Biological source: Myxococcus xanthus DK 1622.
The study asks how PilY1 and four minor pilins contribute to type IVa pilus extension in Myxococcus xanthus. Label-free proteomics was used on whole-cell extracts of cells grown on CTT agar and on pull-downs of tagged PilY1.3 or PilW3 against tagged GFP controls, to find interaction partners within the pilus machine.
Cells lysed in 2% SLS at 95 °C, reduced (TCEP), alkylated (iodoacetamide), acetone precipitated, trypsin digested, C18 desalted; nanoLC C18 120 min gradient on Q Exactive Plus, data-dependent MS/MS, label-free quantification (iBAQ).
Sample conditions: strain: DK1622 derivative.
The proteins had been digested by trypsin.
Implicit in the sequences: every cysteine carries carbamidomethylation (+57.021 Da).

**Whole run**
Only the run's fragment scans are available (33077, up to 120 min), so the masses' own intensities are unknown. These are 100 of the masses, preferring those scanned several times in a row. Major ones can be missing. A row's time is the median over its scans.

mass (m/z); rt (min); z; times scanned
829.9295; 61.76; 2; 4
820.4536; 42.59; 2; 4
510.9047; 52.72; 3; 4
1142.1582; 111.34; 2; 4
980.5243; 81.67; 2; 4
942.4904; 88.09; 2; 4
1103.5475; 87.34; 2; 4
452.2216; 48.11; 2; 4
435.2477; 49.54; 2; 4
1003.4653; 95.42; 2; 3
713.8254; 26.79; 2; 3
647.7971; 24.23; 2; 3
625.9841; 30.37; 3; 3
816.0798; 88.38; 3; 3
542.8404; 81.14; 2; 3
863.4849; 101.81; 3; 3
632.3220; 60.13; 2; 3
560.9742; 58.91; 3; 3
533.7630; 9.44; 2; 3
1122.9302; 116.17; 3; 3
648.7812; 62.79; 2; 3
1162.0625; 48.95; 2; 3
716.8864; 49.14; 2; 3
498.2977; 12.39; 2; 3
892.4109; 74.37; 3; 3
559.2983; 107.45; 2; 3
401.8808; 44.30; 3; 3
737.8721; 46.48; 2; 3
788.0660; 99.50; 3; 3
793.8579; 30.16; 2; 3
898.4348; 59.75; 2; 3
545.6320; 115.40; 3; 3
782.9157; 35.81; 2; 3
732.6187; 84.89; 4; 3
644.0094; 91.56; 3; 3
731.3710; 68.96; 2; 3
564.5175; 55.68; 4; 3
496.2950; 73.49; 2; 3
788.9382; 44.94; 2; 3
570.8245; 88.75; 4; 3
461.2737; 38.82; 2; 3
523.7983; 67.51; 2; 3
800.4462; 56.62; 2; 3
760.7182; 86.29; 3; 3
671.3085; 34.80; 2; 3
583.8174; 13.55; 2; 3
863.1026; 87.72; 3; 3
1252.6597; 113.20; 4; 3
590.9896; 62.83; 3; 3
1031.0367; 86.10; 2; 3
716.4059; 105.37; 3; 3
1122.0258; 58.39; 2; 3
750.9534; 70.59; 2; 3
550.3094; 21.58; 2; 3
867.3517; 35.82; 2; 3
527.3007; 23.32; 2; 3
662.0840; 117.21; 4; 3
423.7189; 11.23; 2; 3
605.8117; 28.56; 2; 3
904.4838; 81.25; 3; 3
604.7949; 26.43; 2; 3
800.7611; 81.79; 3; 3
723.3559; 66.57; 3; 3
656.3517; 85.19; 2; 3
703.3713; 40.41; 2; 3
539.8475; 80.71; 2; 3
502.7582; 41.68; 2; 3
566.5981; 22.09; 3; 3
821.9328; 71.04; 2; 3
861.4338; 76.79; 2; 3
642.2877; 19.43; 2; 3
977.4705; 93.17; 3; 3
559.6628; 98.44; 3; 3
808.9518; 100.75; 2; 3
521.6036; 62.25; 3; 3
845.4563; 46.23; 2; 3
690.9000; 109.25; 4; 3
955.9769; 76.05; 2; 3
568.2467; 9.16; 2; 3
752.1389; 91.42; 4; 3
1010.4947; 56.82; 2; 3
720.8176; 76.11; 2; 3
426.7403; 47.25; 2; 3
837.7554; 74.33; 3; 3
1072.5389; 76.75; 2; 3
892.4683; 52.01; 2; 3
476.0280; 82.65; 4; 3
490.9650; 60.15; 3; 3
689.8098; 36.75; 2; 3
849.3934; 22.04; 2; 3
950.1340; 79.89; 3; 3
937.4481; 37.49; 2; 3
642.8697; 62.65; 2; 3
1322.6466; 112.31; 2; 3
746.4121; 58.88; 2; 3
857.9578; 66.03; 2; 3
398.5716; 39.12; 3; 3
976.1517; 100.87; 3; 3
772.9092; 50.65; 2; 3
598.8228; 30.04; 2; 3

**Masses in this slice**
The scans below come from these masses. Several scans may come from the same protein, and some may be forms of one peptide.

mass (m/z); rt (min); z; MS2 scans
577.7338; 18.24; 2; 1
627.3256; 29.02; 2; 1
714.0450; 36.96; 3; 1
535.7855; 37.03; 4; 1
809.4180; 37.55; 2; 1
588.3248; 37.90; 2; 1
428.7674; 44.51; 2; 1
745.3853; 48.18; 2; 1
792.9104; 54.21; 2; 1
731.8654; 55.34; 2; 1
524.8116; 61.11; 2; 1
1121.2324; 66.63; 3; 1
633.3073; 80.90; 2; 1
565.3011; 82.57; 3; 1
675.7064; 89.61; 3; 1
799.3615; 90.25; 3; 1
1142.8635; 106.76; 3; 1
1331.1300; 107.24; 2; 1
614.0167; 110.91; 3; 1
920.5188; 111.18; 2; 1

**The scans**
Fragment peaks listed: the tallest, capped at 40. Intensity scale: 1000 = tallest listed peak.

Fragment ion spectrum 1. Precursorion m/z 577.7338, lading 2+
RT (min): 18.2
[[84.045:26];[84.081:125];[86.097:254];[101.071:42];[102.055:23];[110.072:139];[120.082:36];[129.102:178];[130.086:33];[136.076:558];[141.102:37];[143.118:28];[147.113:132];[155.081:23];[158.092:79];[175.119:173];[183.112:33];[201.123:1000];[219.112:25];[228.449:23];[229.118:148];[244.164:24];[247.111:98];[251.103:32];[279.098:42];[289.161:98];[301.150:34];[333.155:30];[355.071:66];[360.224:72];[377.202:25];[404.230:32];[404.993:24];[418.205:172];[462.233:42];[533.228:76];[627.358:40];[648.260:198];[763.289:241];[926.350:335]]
Interpreted peaks:
175.119 → y1 +R
289.161 → y3 +GG
418.205 → y4 +E
533.228 → y5 +D
648.260 → y6 +D
763.289 → y7 +D
926.350 → y8 +Y
229.118 → b2 +DI
158.092 → y1-NH3
201.123 → a2
251.103 → internal YD-CO
279.098 → internal YD
84.045 → immonium E-H2O
86.097 → immonium L/I
102.055 → immonium E
136.076 → immonium Y
Possible sequences:
- DIYDDDEGGR [very high, 99%]

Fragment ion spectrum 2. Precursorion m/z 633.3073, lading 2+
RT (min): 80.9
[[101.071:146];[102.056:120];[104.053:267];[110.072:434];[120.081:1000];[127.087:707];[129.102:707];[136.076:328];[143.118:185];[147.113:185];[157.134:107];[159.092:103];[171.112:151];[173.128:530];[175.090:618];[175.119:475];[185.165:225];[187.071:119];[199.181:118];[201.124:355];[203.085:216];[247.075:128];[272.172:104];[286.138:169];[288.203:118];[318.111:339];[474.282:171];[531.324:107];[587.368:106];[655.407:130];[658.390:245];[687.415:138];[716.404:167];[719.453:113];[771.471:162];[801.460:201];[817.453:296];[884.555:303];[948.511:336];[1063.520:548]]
Interpreted peaks:
175.119 → y1 +R
288.203 → y2 +I
474.282 → y3 +W
587.368 → y4 +L
716.404 → y5 +E
817.453 → y6 +T
948.511 → y7 +M
1063.520 → y8 +D
203.085 → b2 +AM
318.111 → b3 +D
175.090 → a2
102.056 → immonium E
104.053 → immonium M
159.092 → immonium W
Possible sequences:
- AMDMTELWIR [low, 50%]
- AMDMTEIWIR [low, 50%]
Leucine and isoleucine cannot be told apart here.

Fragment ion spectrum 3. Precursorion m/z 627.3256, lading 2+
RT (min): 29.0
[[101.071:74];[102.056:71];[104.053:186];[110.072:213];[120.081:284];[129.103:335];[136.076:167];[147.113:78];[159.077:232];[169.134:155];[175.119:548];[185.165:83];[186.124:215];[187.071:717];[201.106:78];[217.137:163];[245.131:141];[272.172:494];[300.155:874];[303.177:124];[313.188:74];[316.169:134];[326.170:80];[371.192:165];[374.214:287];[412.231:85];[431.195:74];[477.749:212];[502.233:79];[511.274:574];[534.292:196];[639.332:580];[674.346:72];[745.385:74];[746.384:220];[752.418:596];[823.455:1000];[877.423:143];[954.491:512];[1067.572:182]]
Interpreted peaks:
175.119 → y1 +R
303.177 → y2 +Q
374.214 → y3 +A
511.274 → y4 +H
639.332 → y5 +Q
752.418 → y6 +L
823.455 → y7 +A
412.231 → y7++
954.491 → y8 +M
477.749 → y8++
1067.572 → y9 +L
534.292 → y9++
187.071 → b2 +GE
300.155 → b3 +L
431.195 → b4 +M
502.233 → b5 +A
159.077 → a2
217.137 → internal LM-CO
245.131 → internal LM
313.188 → internal ALQ
316.169 → internal LMA
101.071 → immonium Q
102.056 → immonium E
104.053 → immonium M
110.072 → immonium H
Possible sequences:
- GELMALQHAQR [very high, 99%]

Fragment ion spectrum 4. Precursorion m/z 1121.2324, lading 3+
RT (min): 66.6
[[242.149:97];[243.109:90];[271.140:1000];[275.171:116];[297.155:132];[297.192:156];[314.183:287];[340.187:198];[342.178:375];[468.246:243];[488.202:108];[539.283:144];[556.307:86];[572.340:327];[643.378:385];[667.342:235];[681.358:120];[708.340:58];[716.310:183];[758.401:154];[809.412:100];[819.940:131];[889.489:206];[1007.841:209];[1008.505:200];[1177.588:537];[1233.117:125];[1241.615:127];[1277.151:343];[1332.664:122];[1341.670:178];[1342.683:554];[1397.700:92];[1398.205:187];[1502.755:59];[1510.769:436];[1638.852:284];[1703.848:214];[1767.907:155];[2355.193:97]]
Interpreted peaks:
275.171 → y2 +QK
572.340 → y5 +PTV
643.378 → y6 +A
758.401 → y7 +D
1342.683 → y13
1638.852 → y16 +PAK
819.940 → y16++
1767.907 → y17 +E
1177.588 → y22++
1241.615 → y23++ +Q
1277.151 → y24++ +A
1397.700 → y26++ +LQ
1510.769 → y28++ +PE
271.140 → b3 +GVN
342.178 → b4 +A
681.358 → b7 +PEL
809.412 → b8 +Q
1008.505 → b10 +AQ
1233.117 → y23-NH3++
1332.664 → y25-NH3++
314.183 → a4
242.149 → internal LQ
297.155 → internal AQP
297.192 → internal PAK
340.187 → internal PEL
468.246 → internal PELQ
488.202 → internal QPMM
539.283 → internal PELQA
667.342 → internal PELQAQ
716.310 → internal PMMQVE
1398.205 → y26++ isotope
Possible sequences:
- GVNAPELQAQPMMQVEPAKPLSATDDAPTVQK [high, 90%]

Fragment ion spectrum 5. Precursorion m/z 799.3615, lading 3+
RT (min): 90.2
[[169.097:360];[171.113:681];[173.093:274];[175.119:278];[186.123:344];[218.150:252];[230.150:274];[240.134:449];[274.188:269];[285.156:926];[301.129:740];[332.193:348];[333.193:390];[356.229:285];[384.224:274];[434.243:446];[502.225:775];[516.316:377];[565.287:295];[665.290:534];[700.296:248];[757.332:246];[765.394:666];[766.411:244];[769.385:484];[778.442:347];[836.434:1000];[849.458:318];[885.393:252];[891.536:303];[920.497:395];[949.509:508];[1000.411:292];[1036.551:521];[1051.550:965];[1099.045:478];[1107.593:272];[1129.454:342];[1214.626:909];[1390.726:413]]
Interpreted peaks:
333.193 → y2 +WK
434.243 → y3 +T
565.287 → y4 +M
765.394 → y6 +SL
836.434 → y7 +A
949.509 → y8 +L
1036.551 → y9 +S
1107.593 → y10 +A
301.129 → b2 +YH
757.332 → b6
885.393 → b7 +Q
1000.411 → b8 +D
1129.454 → b9 +E
700.296 → internal PMLDQD
Possible sequences:
- YHPMLDQDECASLASLMTWK [very high, 99%]
Probably mixed in: GLNVYCIYVAIGQK (2+, m/z 799.42): b2 171.113, b3 285.156, y3 332.193, b4 384.224, y5 516.316, y7 778.442, y8 891.536, y10 1214.626

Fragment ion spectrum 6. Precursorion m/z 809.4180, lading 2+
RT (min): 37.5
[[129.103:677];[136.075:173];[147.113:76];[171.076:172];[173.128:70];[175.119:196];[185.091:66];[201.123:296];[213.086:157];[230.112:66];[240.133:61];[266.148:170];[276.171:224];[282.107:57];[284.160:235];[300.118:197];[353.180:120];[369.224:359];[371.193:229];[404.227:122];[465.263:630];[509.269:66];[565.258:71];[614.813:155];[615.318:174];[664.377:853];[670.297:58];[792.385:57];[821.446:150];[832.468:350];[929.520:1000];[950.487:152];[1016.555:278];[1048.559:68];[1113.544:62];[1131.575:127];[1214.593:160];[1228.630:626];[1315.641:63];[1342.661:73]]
Interpreted peaks:
147.113 → y1 +K
509.269 → y4 +AYQ
821.446 → y7 +ALQ
950.487 → y8 +E
1113.544 → y9 +Y
1214.593 → y10 +T
1342.661 → y11 +Q
276.171 → b2 +FK
404.227 → b3 +Q
129.103 → y1-H2O
136.075 → immonium Y
Possible sequences:
- FKQTYEALQAYQK [high, 90%]
Probably mixed in: LSTSPDSPPAPPTPPR (2+, m/z 808.92): y1 175.119, b2 201.123, y3 369.224, y6 664.377, y8 832.468, y9 929.520, y11 1131.575, y12 1228.630

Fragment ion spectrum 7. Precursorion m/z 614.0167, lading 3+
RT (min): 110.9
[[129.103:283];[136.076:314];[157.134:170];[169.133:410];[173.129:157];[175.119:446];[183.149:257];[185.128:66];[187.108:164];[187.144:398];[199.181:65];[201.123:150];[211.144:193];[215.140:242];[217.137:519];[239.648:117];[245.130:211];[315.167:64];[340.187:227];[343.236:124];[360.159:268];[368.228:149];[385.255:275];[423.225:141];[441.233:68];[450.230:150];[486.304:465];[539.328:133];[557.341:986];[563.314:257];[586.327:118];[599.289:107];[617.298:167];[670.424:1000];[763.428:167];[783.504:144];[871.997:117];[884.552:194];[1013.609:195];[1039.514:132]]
Interpreted peaks:
175.119 → y1 +R
385.255 → y3 +PL
486.304 → y4 +T
557.341 → y5 +A
670.424 → y6 +L
783.504 → y7 +L
884.552 → y8 +T
1013.609 → y9 +E
245.130 → b2 +IM
360.159 → b3 +D
617.298 → b6 +VGT
368.228 → y3-NH3
539.328 → y5-H2O
599.289 → b6-H2O
1039.514 → b10-H2O
217.137 → a2
157.134 → internal LA-CO
183.149 → internal PI-CO
185.128 → internal LA
187.144 → internal TL-CO
211.144 → internal PI
215.140 → internal TL
340.187 → internal PIE
441.233 → internal TPIE
Possible sequences:
- IMDVGTPIETLLATPLR [high, 90%]

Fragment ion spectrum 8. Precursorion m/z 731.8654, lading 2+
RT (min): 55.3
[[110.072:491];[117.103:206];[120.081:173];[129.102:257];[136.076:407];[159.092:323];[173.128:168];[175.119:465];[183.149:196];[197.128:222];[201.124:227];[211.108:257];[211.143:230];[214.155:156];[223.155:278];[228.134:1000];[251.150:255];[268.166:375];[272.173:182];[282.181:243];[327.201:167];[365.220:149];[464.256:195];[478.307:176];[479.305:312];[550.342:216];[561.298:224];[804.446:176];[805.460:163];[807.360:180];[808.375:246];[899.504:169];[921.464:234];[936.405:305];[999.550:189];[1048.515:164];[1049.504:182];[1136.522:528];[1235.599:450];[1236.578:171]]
Interpreted peaks:
175.119 → y1 +R
561.298 → y5
807.360 → y7 +MD
936.405 → y8 +E
1049.504 → y9 +I
1136.522 → y10 +S
1235.599 → y11 +V
228.134 → b2 +VQ
327.201 → b3 +V
211.108 → b2-NH3
Possible sequences:
- VQVSIEMDSGEIR [very high, 99%]

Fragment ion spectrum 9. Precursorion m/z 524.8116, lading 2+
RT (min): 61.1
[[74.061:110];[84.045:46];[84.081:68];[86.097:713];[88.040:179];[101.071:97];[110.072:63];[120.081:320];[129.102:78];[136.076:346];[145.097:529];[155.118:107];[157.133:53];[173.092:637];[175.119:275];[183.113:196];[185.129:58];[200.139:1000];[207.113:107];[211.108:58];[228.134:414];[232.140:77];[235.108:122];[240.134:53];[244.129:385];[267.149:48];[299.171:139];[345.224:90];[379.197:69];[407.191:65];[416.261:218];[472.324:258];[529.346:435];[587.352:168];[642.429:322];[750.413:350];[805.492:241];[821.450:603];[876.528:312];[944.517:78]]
Interpreted peaks:
175.119 → y1 +R
232.140 → y2 +G
345.224 → y3 +I
416.261 → y4 +A
529.346 → y5 +L
642.429 → y6 +I
805.492 → y7 +Y
876.528 → y8 +A
173.092 → b2 +TA
244.129 → b3 +A
407.191 → b4 +Y
74.061 → a1
145.097 → a2
379.197 → a4
157.133 → internal LA-CO
185.129 → internal LA
207.113 → internal AY-CO
235.108 → internal AY
86.097 → immonium L/I
136.076 → immonium Y
Possible sequences:
- TAAYILAIGR [very high, 99%]
Probably mixed in: NLAYDALLR (2+, m/z 524.79): b2 228.134, b3 299.171, y4 472.324, y5 587.352, y6 750.413, y7 821.450

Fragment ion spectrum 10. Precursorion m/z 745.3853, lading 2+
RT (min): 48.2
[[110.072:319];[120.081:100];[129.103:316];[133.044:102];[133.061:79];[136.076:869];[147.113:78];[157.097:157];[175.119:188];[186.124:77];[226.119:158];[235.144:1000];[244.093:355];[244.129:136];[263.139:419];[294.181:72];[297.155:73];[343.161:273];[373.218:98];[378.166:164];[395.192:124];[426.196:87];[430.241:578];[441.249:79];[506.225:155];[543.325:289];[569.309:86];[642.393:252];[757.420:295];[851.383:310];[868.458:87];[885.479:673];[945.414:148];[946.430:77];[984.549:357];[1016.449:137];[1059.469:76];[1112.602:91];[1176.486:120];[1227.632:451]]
Interpreted peaks:
175.119 → y1 +R
373.218 → y3 +PT
430.241 → y4 +G
543.325 → y5 +I
642.393 → y6 +V
757.420 → y7 +D
885.479 → y8 +Q
984.549 → y9 +V
1112.602 → y10 +Q
1227.632 → y11 +D
263.139 → b2 +YV
378.166 → b3 +D
506.225 → b4 +Q
868.458 → y8-NH3
235.144 → a2
244.093 → internal DQ
343.161 → internal VDQ
136.076 → immonium Y
Possible sequences:
- YVDQVQDVIGPTR [very high, 99%]
Probably mixed in: GVSACATCDGAFFK (2+, m/z 745.82): y1 147.113, b2 157.097, b3 244.129, y2 294.181, y3 441.249, y5 569.309, y8 945.414, y9 1016.449, y10 1176.486

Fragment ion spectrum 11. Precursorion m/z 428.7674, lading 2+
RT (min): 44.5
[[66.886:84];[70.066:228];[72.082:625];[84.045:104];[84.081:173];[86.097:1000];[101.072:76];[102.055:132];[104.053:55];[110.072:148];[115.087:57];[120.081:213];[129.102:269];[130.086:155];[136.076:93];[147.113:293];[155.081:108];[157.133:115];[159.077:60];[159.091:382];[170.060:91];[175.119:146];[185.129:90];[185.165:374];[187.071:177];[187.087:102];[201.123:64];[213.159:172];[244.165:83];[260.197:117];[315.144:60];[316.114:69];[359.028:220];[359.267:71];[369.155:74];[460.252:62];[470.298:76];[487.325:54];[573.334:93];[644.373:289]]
Interpreted peaks:
175.119 → y1 +R
460.252 → y4 +EVG
573.334 → y5 +L
644.373 → y6 +A
213.159 → b2 +VL
185.165 → a2
157.133 → internal LA-CO
185.129 → internal LA
72.082 → immonium V
84.045 → immonium E-H2O
86.097 → immonium L/I
102.055 → immonium E
Possible sequences:
- VLALEVGR [moderate, 70%]
- VLATPVTR [very low, 30%]
Different peptides fit this precursor.

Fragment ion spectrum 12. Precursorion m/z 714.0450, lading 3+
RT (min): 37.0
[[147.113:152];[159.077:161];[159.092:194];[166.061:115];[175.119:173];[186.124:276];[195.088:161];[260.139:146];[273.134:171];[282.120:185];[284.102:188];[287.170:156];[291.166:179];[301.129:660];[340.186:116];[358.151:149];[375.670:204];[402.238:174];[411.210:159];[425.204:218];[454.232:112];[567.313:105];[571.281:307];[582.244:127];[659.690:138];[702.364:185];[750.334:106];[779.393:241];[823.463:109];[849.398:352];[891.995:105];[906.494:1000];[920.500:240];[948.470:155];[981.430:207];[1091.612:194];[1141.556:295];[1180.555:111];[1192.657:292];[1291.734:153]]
Interpreted peaks:
147.113 → y1 +K
291.166 → y3 +GS
454.232 → y4 +Y
567.313 → y5 +L
906.494 → y8 +PLE
1091.612 → y10 +GK
1192.657 → y11 +T
1291.734 → y12 +V
823.463 → y16++
891.995 → y17++ +H
920.500 → y18++ +G
659.690 → y19+++ +H
301.129 → b2 +YH
358.151 → b3 +G
582.244 → b5 +HS
750.334 → b7 +PA
375.670 → b7++
849.398 → b8 +V
425.204 → b8++
948.470 → b9 +V
273.134 → a2
159.077 → internal TG
186.124 → internal GK
195.088 → internal HG
282.120 → internal GHS
287.170 → internal TGK
340.186 → internal PLE
Possible sequences:
- YHGHSPAVVTGKPLELYGSK [very high, 99%]

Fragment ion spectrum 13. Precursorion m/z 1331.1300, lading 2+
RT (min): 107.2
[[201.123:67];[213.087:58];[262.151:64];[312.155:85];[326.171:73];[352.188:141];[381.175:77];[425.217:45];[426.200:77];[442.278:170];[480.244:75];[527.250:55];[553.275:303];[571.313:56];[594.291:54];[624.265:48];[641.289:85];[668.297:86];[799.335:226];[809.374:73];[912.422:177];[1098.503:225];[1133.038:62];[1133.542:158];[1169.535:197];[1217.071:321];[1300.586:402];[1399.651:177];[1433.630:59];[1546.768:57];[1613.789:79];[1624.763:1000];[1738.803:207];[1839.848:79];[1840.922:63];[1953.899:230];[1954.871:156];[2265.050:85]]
Interpreted peaks:
262.151 → y2 +SR
425.217 → y3 +Y
553.275 → y4 +Q
668.297 → y5 +D
799.335 → y6 +M
912.422 → y7 +I
1098.503 → y8 +W
1169.535 → y9 +A
1300.586 → y10 +M
1399.651 → y11 +V
1624.763 → y13 +PQ
1738.803 → y14 +N
1839.848 → y15 +T
1953.899 → y16 +N
2265.050 → y19 +PDV
1133.038 → y19++
1217.071 → y21++ +PA
326.171 → b3 +DIP
201.123 → a2
213.087 → internal PD
312.155 → internal PDV
381.175 → internal PAPD
426.200 → internal PDVN
480.244 → internal PAPDV
527.250 → internal PDVNT
594.291 → internal PAPDVN
641.289 → internal PDVNTN
1133.542 → y19++ isotope
Possible sequences:
- DIPAPDVNTNPQVMAWIMDQYSR [very high, 99%]

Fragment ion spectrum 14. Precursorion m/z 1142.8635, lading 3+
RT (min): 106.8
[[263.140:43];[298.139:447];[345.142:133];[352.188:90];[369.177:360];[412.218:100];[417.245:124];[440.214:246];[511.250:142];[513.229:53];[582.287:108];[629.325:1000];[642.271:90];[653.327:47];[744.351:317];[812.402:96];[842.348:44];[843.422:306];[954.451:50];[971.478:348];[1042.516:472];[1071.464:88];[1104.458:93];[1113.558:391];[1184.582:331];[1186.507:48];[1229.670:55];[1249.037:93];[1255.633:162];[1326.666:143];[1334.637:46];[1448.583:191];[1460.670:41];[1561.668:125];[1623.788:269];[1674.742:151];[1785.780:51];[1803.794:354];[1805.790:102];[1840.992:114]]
Interpreted peaks:
417.245 → y3 +LER
629.325 → y5 +PD
744.351 → y6 +D
843.422 → y7 +V
971.478 → y8 +Q
1042.516 → y9 +A
1113.558 → y10 +A
1184.582 → y11 +A
1255.633 → y12 +A
1326.666 → y13 +A
1623.788 → y16 +PAE
812.402 → y16++
345.142 → b4
513.229 → b6 +PA
642.271 → b7 +E
1071.464 → b12
1448.583 → b15 +DFD
1561.668 → b16 +L
1674.742 → b17 +L
1803.794 → b18 +E
954.451 → y8-NH3
1785.780 → b18-H2O
298.139 → internal EAP
369.177 → internal EAPA
440.214 → internal QVDP
511.250 → internal PAEAAA
Possible sequences:
- SGEAPAEGGDSLDFDLLEPAEAAAAAQVDPDLER [very high, 99%]

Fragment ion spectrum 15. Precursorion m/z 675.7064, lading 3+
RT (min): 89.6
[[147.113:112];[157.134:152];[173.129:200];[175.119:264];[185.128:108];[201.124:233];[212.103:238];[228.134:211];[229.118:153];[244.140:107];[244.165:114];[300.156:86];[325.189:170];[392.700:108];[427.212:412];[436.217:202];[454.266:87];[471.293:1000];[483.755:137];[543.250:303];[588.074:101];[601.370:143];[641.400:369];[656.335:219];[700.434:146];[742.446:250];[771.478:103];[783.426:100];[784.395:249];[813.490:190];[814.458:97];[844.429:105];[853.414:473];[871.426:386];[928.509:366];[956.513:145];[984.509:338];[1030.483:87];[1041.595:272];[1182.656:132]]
Interpreted peaks:
147.113 → y1 +K
471.293 → y4 +PNL
641.400 → y6 +GL
742.446 → y7 +T
813.490 → y8 +A
928.509 → y9 +D
1041.595 → y10 +L
244.140 → b2 +SR
543.250 → b5 +PSD
656.335 → b6 +I
784.395 → b7 +Q
392.700 → b7++
871.426 → b8 +S
436.217 → b8++
984.509 → b9 +I
454.266 → y4-NH3
853.414 → b8-H2O
427.212 → b8-H2O++
483.755 → b9-H2O++
956.513 → a9
173.129 → internal SI-CO
201.124 → internal SI
212.103 → internal PN
228.134 → internal NL
229.118 → internal DI
300.156 → internal LDA
325.189 → internal LPN
Possible sequences:
- SRPSDIQSILDATGLPNLK [very high, 99%]

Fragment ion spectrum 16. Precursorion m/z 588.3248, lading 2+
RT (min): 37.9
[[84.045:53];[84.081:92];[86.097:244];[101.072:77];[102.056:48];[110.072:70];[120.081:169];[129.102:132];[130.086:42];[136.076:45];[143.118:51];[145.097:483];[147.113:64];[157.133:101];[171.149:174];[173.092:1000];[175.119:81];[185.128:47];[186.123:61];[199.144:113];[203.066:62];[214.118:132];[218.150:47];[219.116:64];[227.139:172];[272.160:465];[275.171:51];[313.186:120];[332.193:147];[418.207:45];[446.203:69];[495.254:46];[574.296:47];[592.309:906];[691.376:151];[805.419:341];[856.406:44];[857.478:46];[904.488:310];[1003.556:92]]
Interpreted peaks:
147.113 → y1 +K
218.150 → y2 +A
275.171 → y3 +G
332.193 → y4 +G
495.254 → y5 +Y
592.309 → y6 +P
691.376 → y7 +V
805.419 → y8 +N
904.488 → y9 +V
1003.556 → y10 +V
173.092 → b2 +TA
272.160 → b3 +V
129.102 → y1-H2O
130.086 → y1-NH3
145.097 → a2
171.149 → internal VV-CO
186.123 → internal VN-CO
199.144 → internal VV
214.118 → internal VN
313.186 → internal VVN
446.203 → internal PYGGA
84.081 → immonium K-NH3
136.076 → immonium Y
Possible sequences:
- TAVVNVPYGGAK [very high, 99%]

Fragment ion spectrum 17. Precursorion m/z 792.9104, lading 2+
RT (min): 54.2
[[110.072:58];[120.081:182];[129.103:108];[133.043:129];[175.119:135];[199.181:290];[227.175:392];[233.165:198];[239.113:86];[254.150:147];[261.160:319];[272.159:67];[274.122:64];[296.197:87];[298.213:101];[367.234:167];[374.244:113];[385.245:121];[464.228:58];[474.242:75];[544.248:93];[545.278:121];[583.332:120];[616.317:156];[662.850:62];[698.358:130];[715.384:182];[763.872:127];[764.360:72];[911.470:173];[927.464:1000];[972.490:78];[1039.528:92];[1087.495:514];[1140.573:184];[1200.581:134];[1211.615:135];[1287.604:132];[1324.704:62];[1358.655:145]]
Interpreted peaks:
175.119 → y1 +R
474.242 → y4 +GNQ
545.278 → y5 +A
616.317 → y6 +A
715.384 → y7 +V
927.464 → y9 +PD
1087.495 → y10 +C
544.248 → y10++
1200.581 → y11 +L
1287.604 → y12 +S
1358.655 → y13 +A
227.175 → b2 +LL
298.213 → b3 +A
385.245 → b4 +S
698.358 → y7-NH3
367.234 → b4-H2O
199.181 → a2
254.150 → internal LAS-H2O
272.159 → internal LAS
274.122 → internal LC
133.043 → immonium C(cam)
Possible sequences:
- LLASLCPDVAAGNQR [very high, 99%]

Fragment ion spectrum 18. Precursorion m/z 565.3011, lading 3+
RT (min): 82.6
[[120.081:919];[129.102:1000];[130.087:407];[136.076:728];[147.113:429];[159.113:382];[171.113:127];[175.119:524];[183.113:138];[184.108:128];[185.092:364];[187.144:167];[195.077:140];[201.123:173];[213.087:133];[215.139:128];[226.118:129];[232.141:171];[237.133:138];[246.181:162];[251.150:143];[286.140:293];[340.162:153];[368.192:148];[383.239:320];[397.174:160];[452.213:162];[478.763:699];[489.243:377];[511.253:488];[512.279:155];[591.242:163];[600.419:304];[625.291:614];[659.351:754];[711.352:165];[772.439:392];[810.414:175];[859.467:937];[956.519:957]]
Interpreted peaks:
147.113 → y1 +K
246.181 → y2 +V
383.239 → y3 +H
512.279 → y4 +E
659.351 → y5 +F
772.439 → y6 +L
859.467 → y7 +S
956.519 → y8 +P
478.763 → y8++
340.162 → b3 +NPQ
625.291 → b6 +GLD
129.102 → y1-H2O
130.087 → y1-NH3
195.077 → b2-NH3
184.108 → a2
171.113 → internal GL
183.113 → internal SL-H2O
185.092 → internal PS
201.123 → internal SL
226.118 → internal PQ
237.133 → internal HV
286.140 → internal GLD
511.253 → internal PQGLD
120.081 → immonium F
Possible sequences:
- NPQGLDIPSLFEHVK [very high, 99%]

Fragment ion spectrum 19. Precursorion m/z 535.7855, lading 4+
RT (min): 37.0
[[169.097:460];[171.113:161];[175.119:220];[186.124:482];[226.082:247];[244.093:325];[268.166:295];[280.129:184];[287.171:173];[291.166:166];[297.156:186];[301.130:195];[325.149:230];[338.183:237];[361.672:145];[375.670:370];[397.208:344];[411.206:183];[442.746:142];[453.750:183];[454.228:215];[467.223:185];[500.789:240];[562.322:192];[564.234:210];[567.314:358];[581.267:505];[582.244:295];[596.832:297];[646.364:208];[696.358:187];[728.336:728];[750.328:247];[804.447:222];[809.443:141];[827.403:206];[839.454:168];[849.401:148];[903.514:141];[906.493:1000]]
The same neutral mass as scan 12, at another charge and at about the same time. Recurring here: that scan's b5, b7, b7++, b8, y3, y4, y5 and y8.
Interpreted peaks:
291.166 → y3 +GSK
454.228 → y4 +Y
567.314 → y5 +L
696.358 → y6 +E
809.443 → y7 +L
906.493 → y8 +P
453.750 → y8++
596.832 → y11++ +TGK
646.364 → y12++ +V
301.130 → b2 +YH
582.244 → b5 +GHS
750.328 → b7 +PA
375.670 → b7++
849.401 → b8 +V
564.234 → b5-H2O
268.166 → internal PAV
287.171 → internal TGK
Possible sequences:
- YHGHSPAVVTGKPLELYGSK [very high, 99%]

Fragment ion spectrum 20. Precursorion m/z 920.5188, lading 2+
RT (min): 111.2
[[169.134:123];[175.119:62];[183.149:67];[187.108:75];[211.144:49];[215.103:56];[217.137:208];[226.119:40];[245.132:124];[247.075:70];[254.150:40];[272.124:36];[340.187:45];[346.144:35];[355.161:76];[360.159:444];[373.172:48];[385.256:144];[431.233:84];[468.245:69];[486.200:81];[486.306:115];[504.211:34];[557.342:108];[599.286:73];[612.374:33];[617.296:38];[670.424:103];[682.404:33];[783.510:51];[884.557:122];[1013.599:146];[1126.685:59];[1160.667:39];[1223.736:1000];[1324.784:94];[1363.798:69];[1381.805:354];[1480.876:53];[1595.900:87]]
The same neutral mass as scan 7, in a different charge state and at about the same time. Recurring here: that scan's y1, y3, y4, y5, y6, y7, y8 and y9.
Interpreted peaks:
175.119 → y1 +R
385.256 → y3 +PL
486.306 → y4 +T
557.342 → y5 +A
670.424 → y6 +L
783.510 → y7 +L
884.557 → y8 +T
1013.599 → y9 +E
1126.685 → y10 +I
1223.736 → y11 +P
612.374 → y11++
1324.784 → y12 +T
1381.805 → y13 +G
1480.876 → y14 +V
1595.900 → y15 +D
245.132 → b2 +IM
360.159 → b3 +D
617.296 → b6 +VGT
1363.798 → y13-H2O
682.404 → y13-H2O++
599.286 → b6-H2O
217.137 → a2
183.149 → internal PI-CO
187.108 → internal DV-CO
211.144 → internal PI
215.103 → internal DV
247.075 → internal MD
272.124 → internal DVG
340.187 → internal PIE
346.144 → internal MDV
373.172 → internal DVGT
Possible sequences:
- IMDVGTPIETLLATPLR [very high, 99%]

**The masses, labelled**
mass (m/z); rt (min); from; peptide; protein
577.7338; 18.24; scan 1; DIYDDDEGGR; WGR domain protein (Q1D8C1)
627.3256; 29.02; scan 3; GELMALQHAQR; WGR domain protein (Q1D8C1)
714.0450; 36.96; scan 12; YHGHSPAVVTGKPLELYGSK; gdhA
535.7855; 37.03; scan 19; YHGHSPAVVTGKPLELYGSK; gdhA
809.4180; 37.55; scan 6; FKQTYEALQAYQK; WGR domain protein (Q1D8C1)
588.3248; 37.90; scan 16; TAVVNVPYGGAK; gdhA
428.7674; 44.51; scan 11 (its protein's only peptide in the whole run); VLALEVGR (uncertain); LpxI family protein (Q1D388), if the peptide is right (rests on one peptide)
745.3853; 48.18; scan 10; YVDQVQDVIGPTR; gdhA
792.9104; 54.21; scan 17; LLASLCPDVAAGNQR; WGR domain protein (Q1D8C1)
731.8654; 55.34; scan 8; VQVSIEMDSGEIR; gdhA
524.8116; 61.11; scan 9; TAAYILAIGR; gdhA
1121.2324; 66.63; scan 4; GVNAPELQAQPMMQVEPAKPLSATDDAPTVQK; Uncharacterized protein (Q1CVT3)
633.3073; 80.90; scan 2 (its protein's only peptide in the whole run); AMDMTELWIR (I or L uncertain); pth (rests on one peptide)
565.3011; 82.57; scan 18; NPQGLDIPSLFEHVK; gdhA
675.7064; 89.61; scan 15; SRPSDIQSILDATGLPNLK; WGR domain protein (Q1D8C1)
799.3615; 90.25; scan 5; YHPMLDQDECASLASLMTWK; gdhA
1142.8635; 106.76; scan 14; SGEAPAEGGDSLDFDLLEPAEAAAAAQVDPDLER; Uncharacterized protein (Q1CVT3)
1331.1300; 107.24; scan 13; DIPAPDVNTNPQVMAWIMDQYSR; gdhA
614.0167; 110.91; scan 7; IMDVGTPIETLLATPLR; gdhA
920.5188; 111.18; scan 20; IMDVGTPIETLLATPLR; gdhA

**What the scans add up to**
- Scans 1, 3, 6, 15 and 17: 5 peptides of WGR domain protein (MXAN_2891, Q1D8C1). These scans cover residues 42-54, 111-121, 330-348 and 419-443 of its 449 residues.
- Scans 4 and 14: 2 peptides of Uncharacterized protein (MXAN_7383, Q1CVT3). These scans cover residues 183-214 and 216-249 of its 394 residues.
- Scans 5, 7, 8, 9, 10, 12, 13, 16, 18, 19 and 20: 9 peptides of Glutamate dehydrogenase (gdhA, Q1D013). These scans cover residues 17-33, 37-49, 71-102, 124-179, 244-258 and 390-399 of its 409 residues.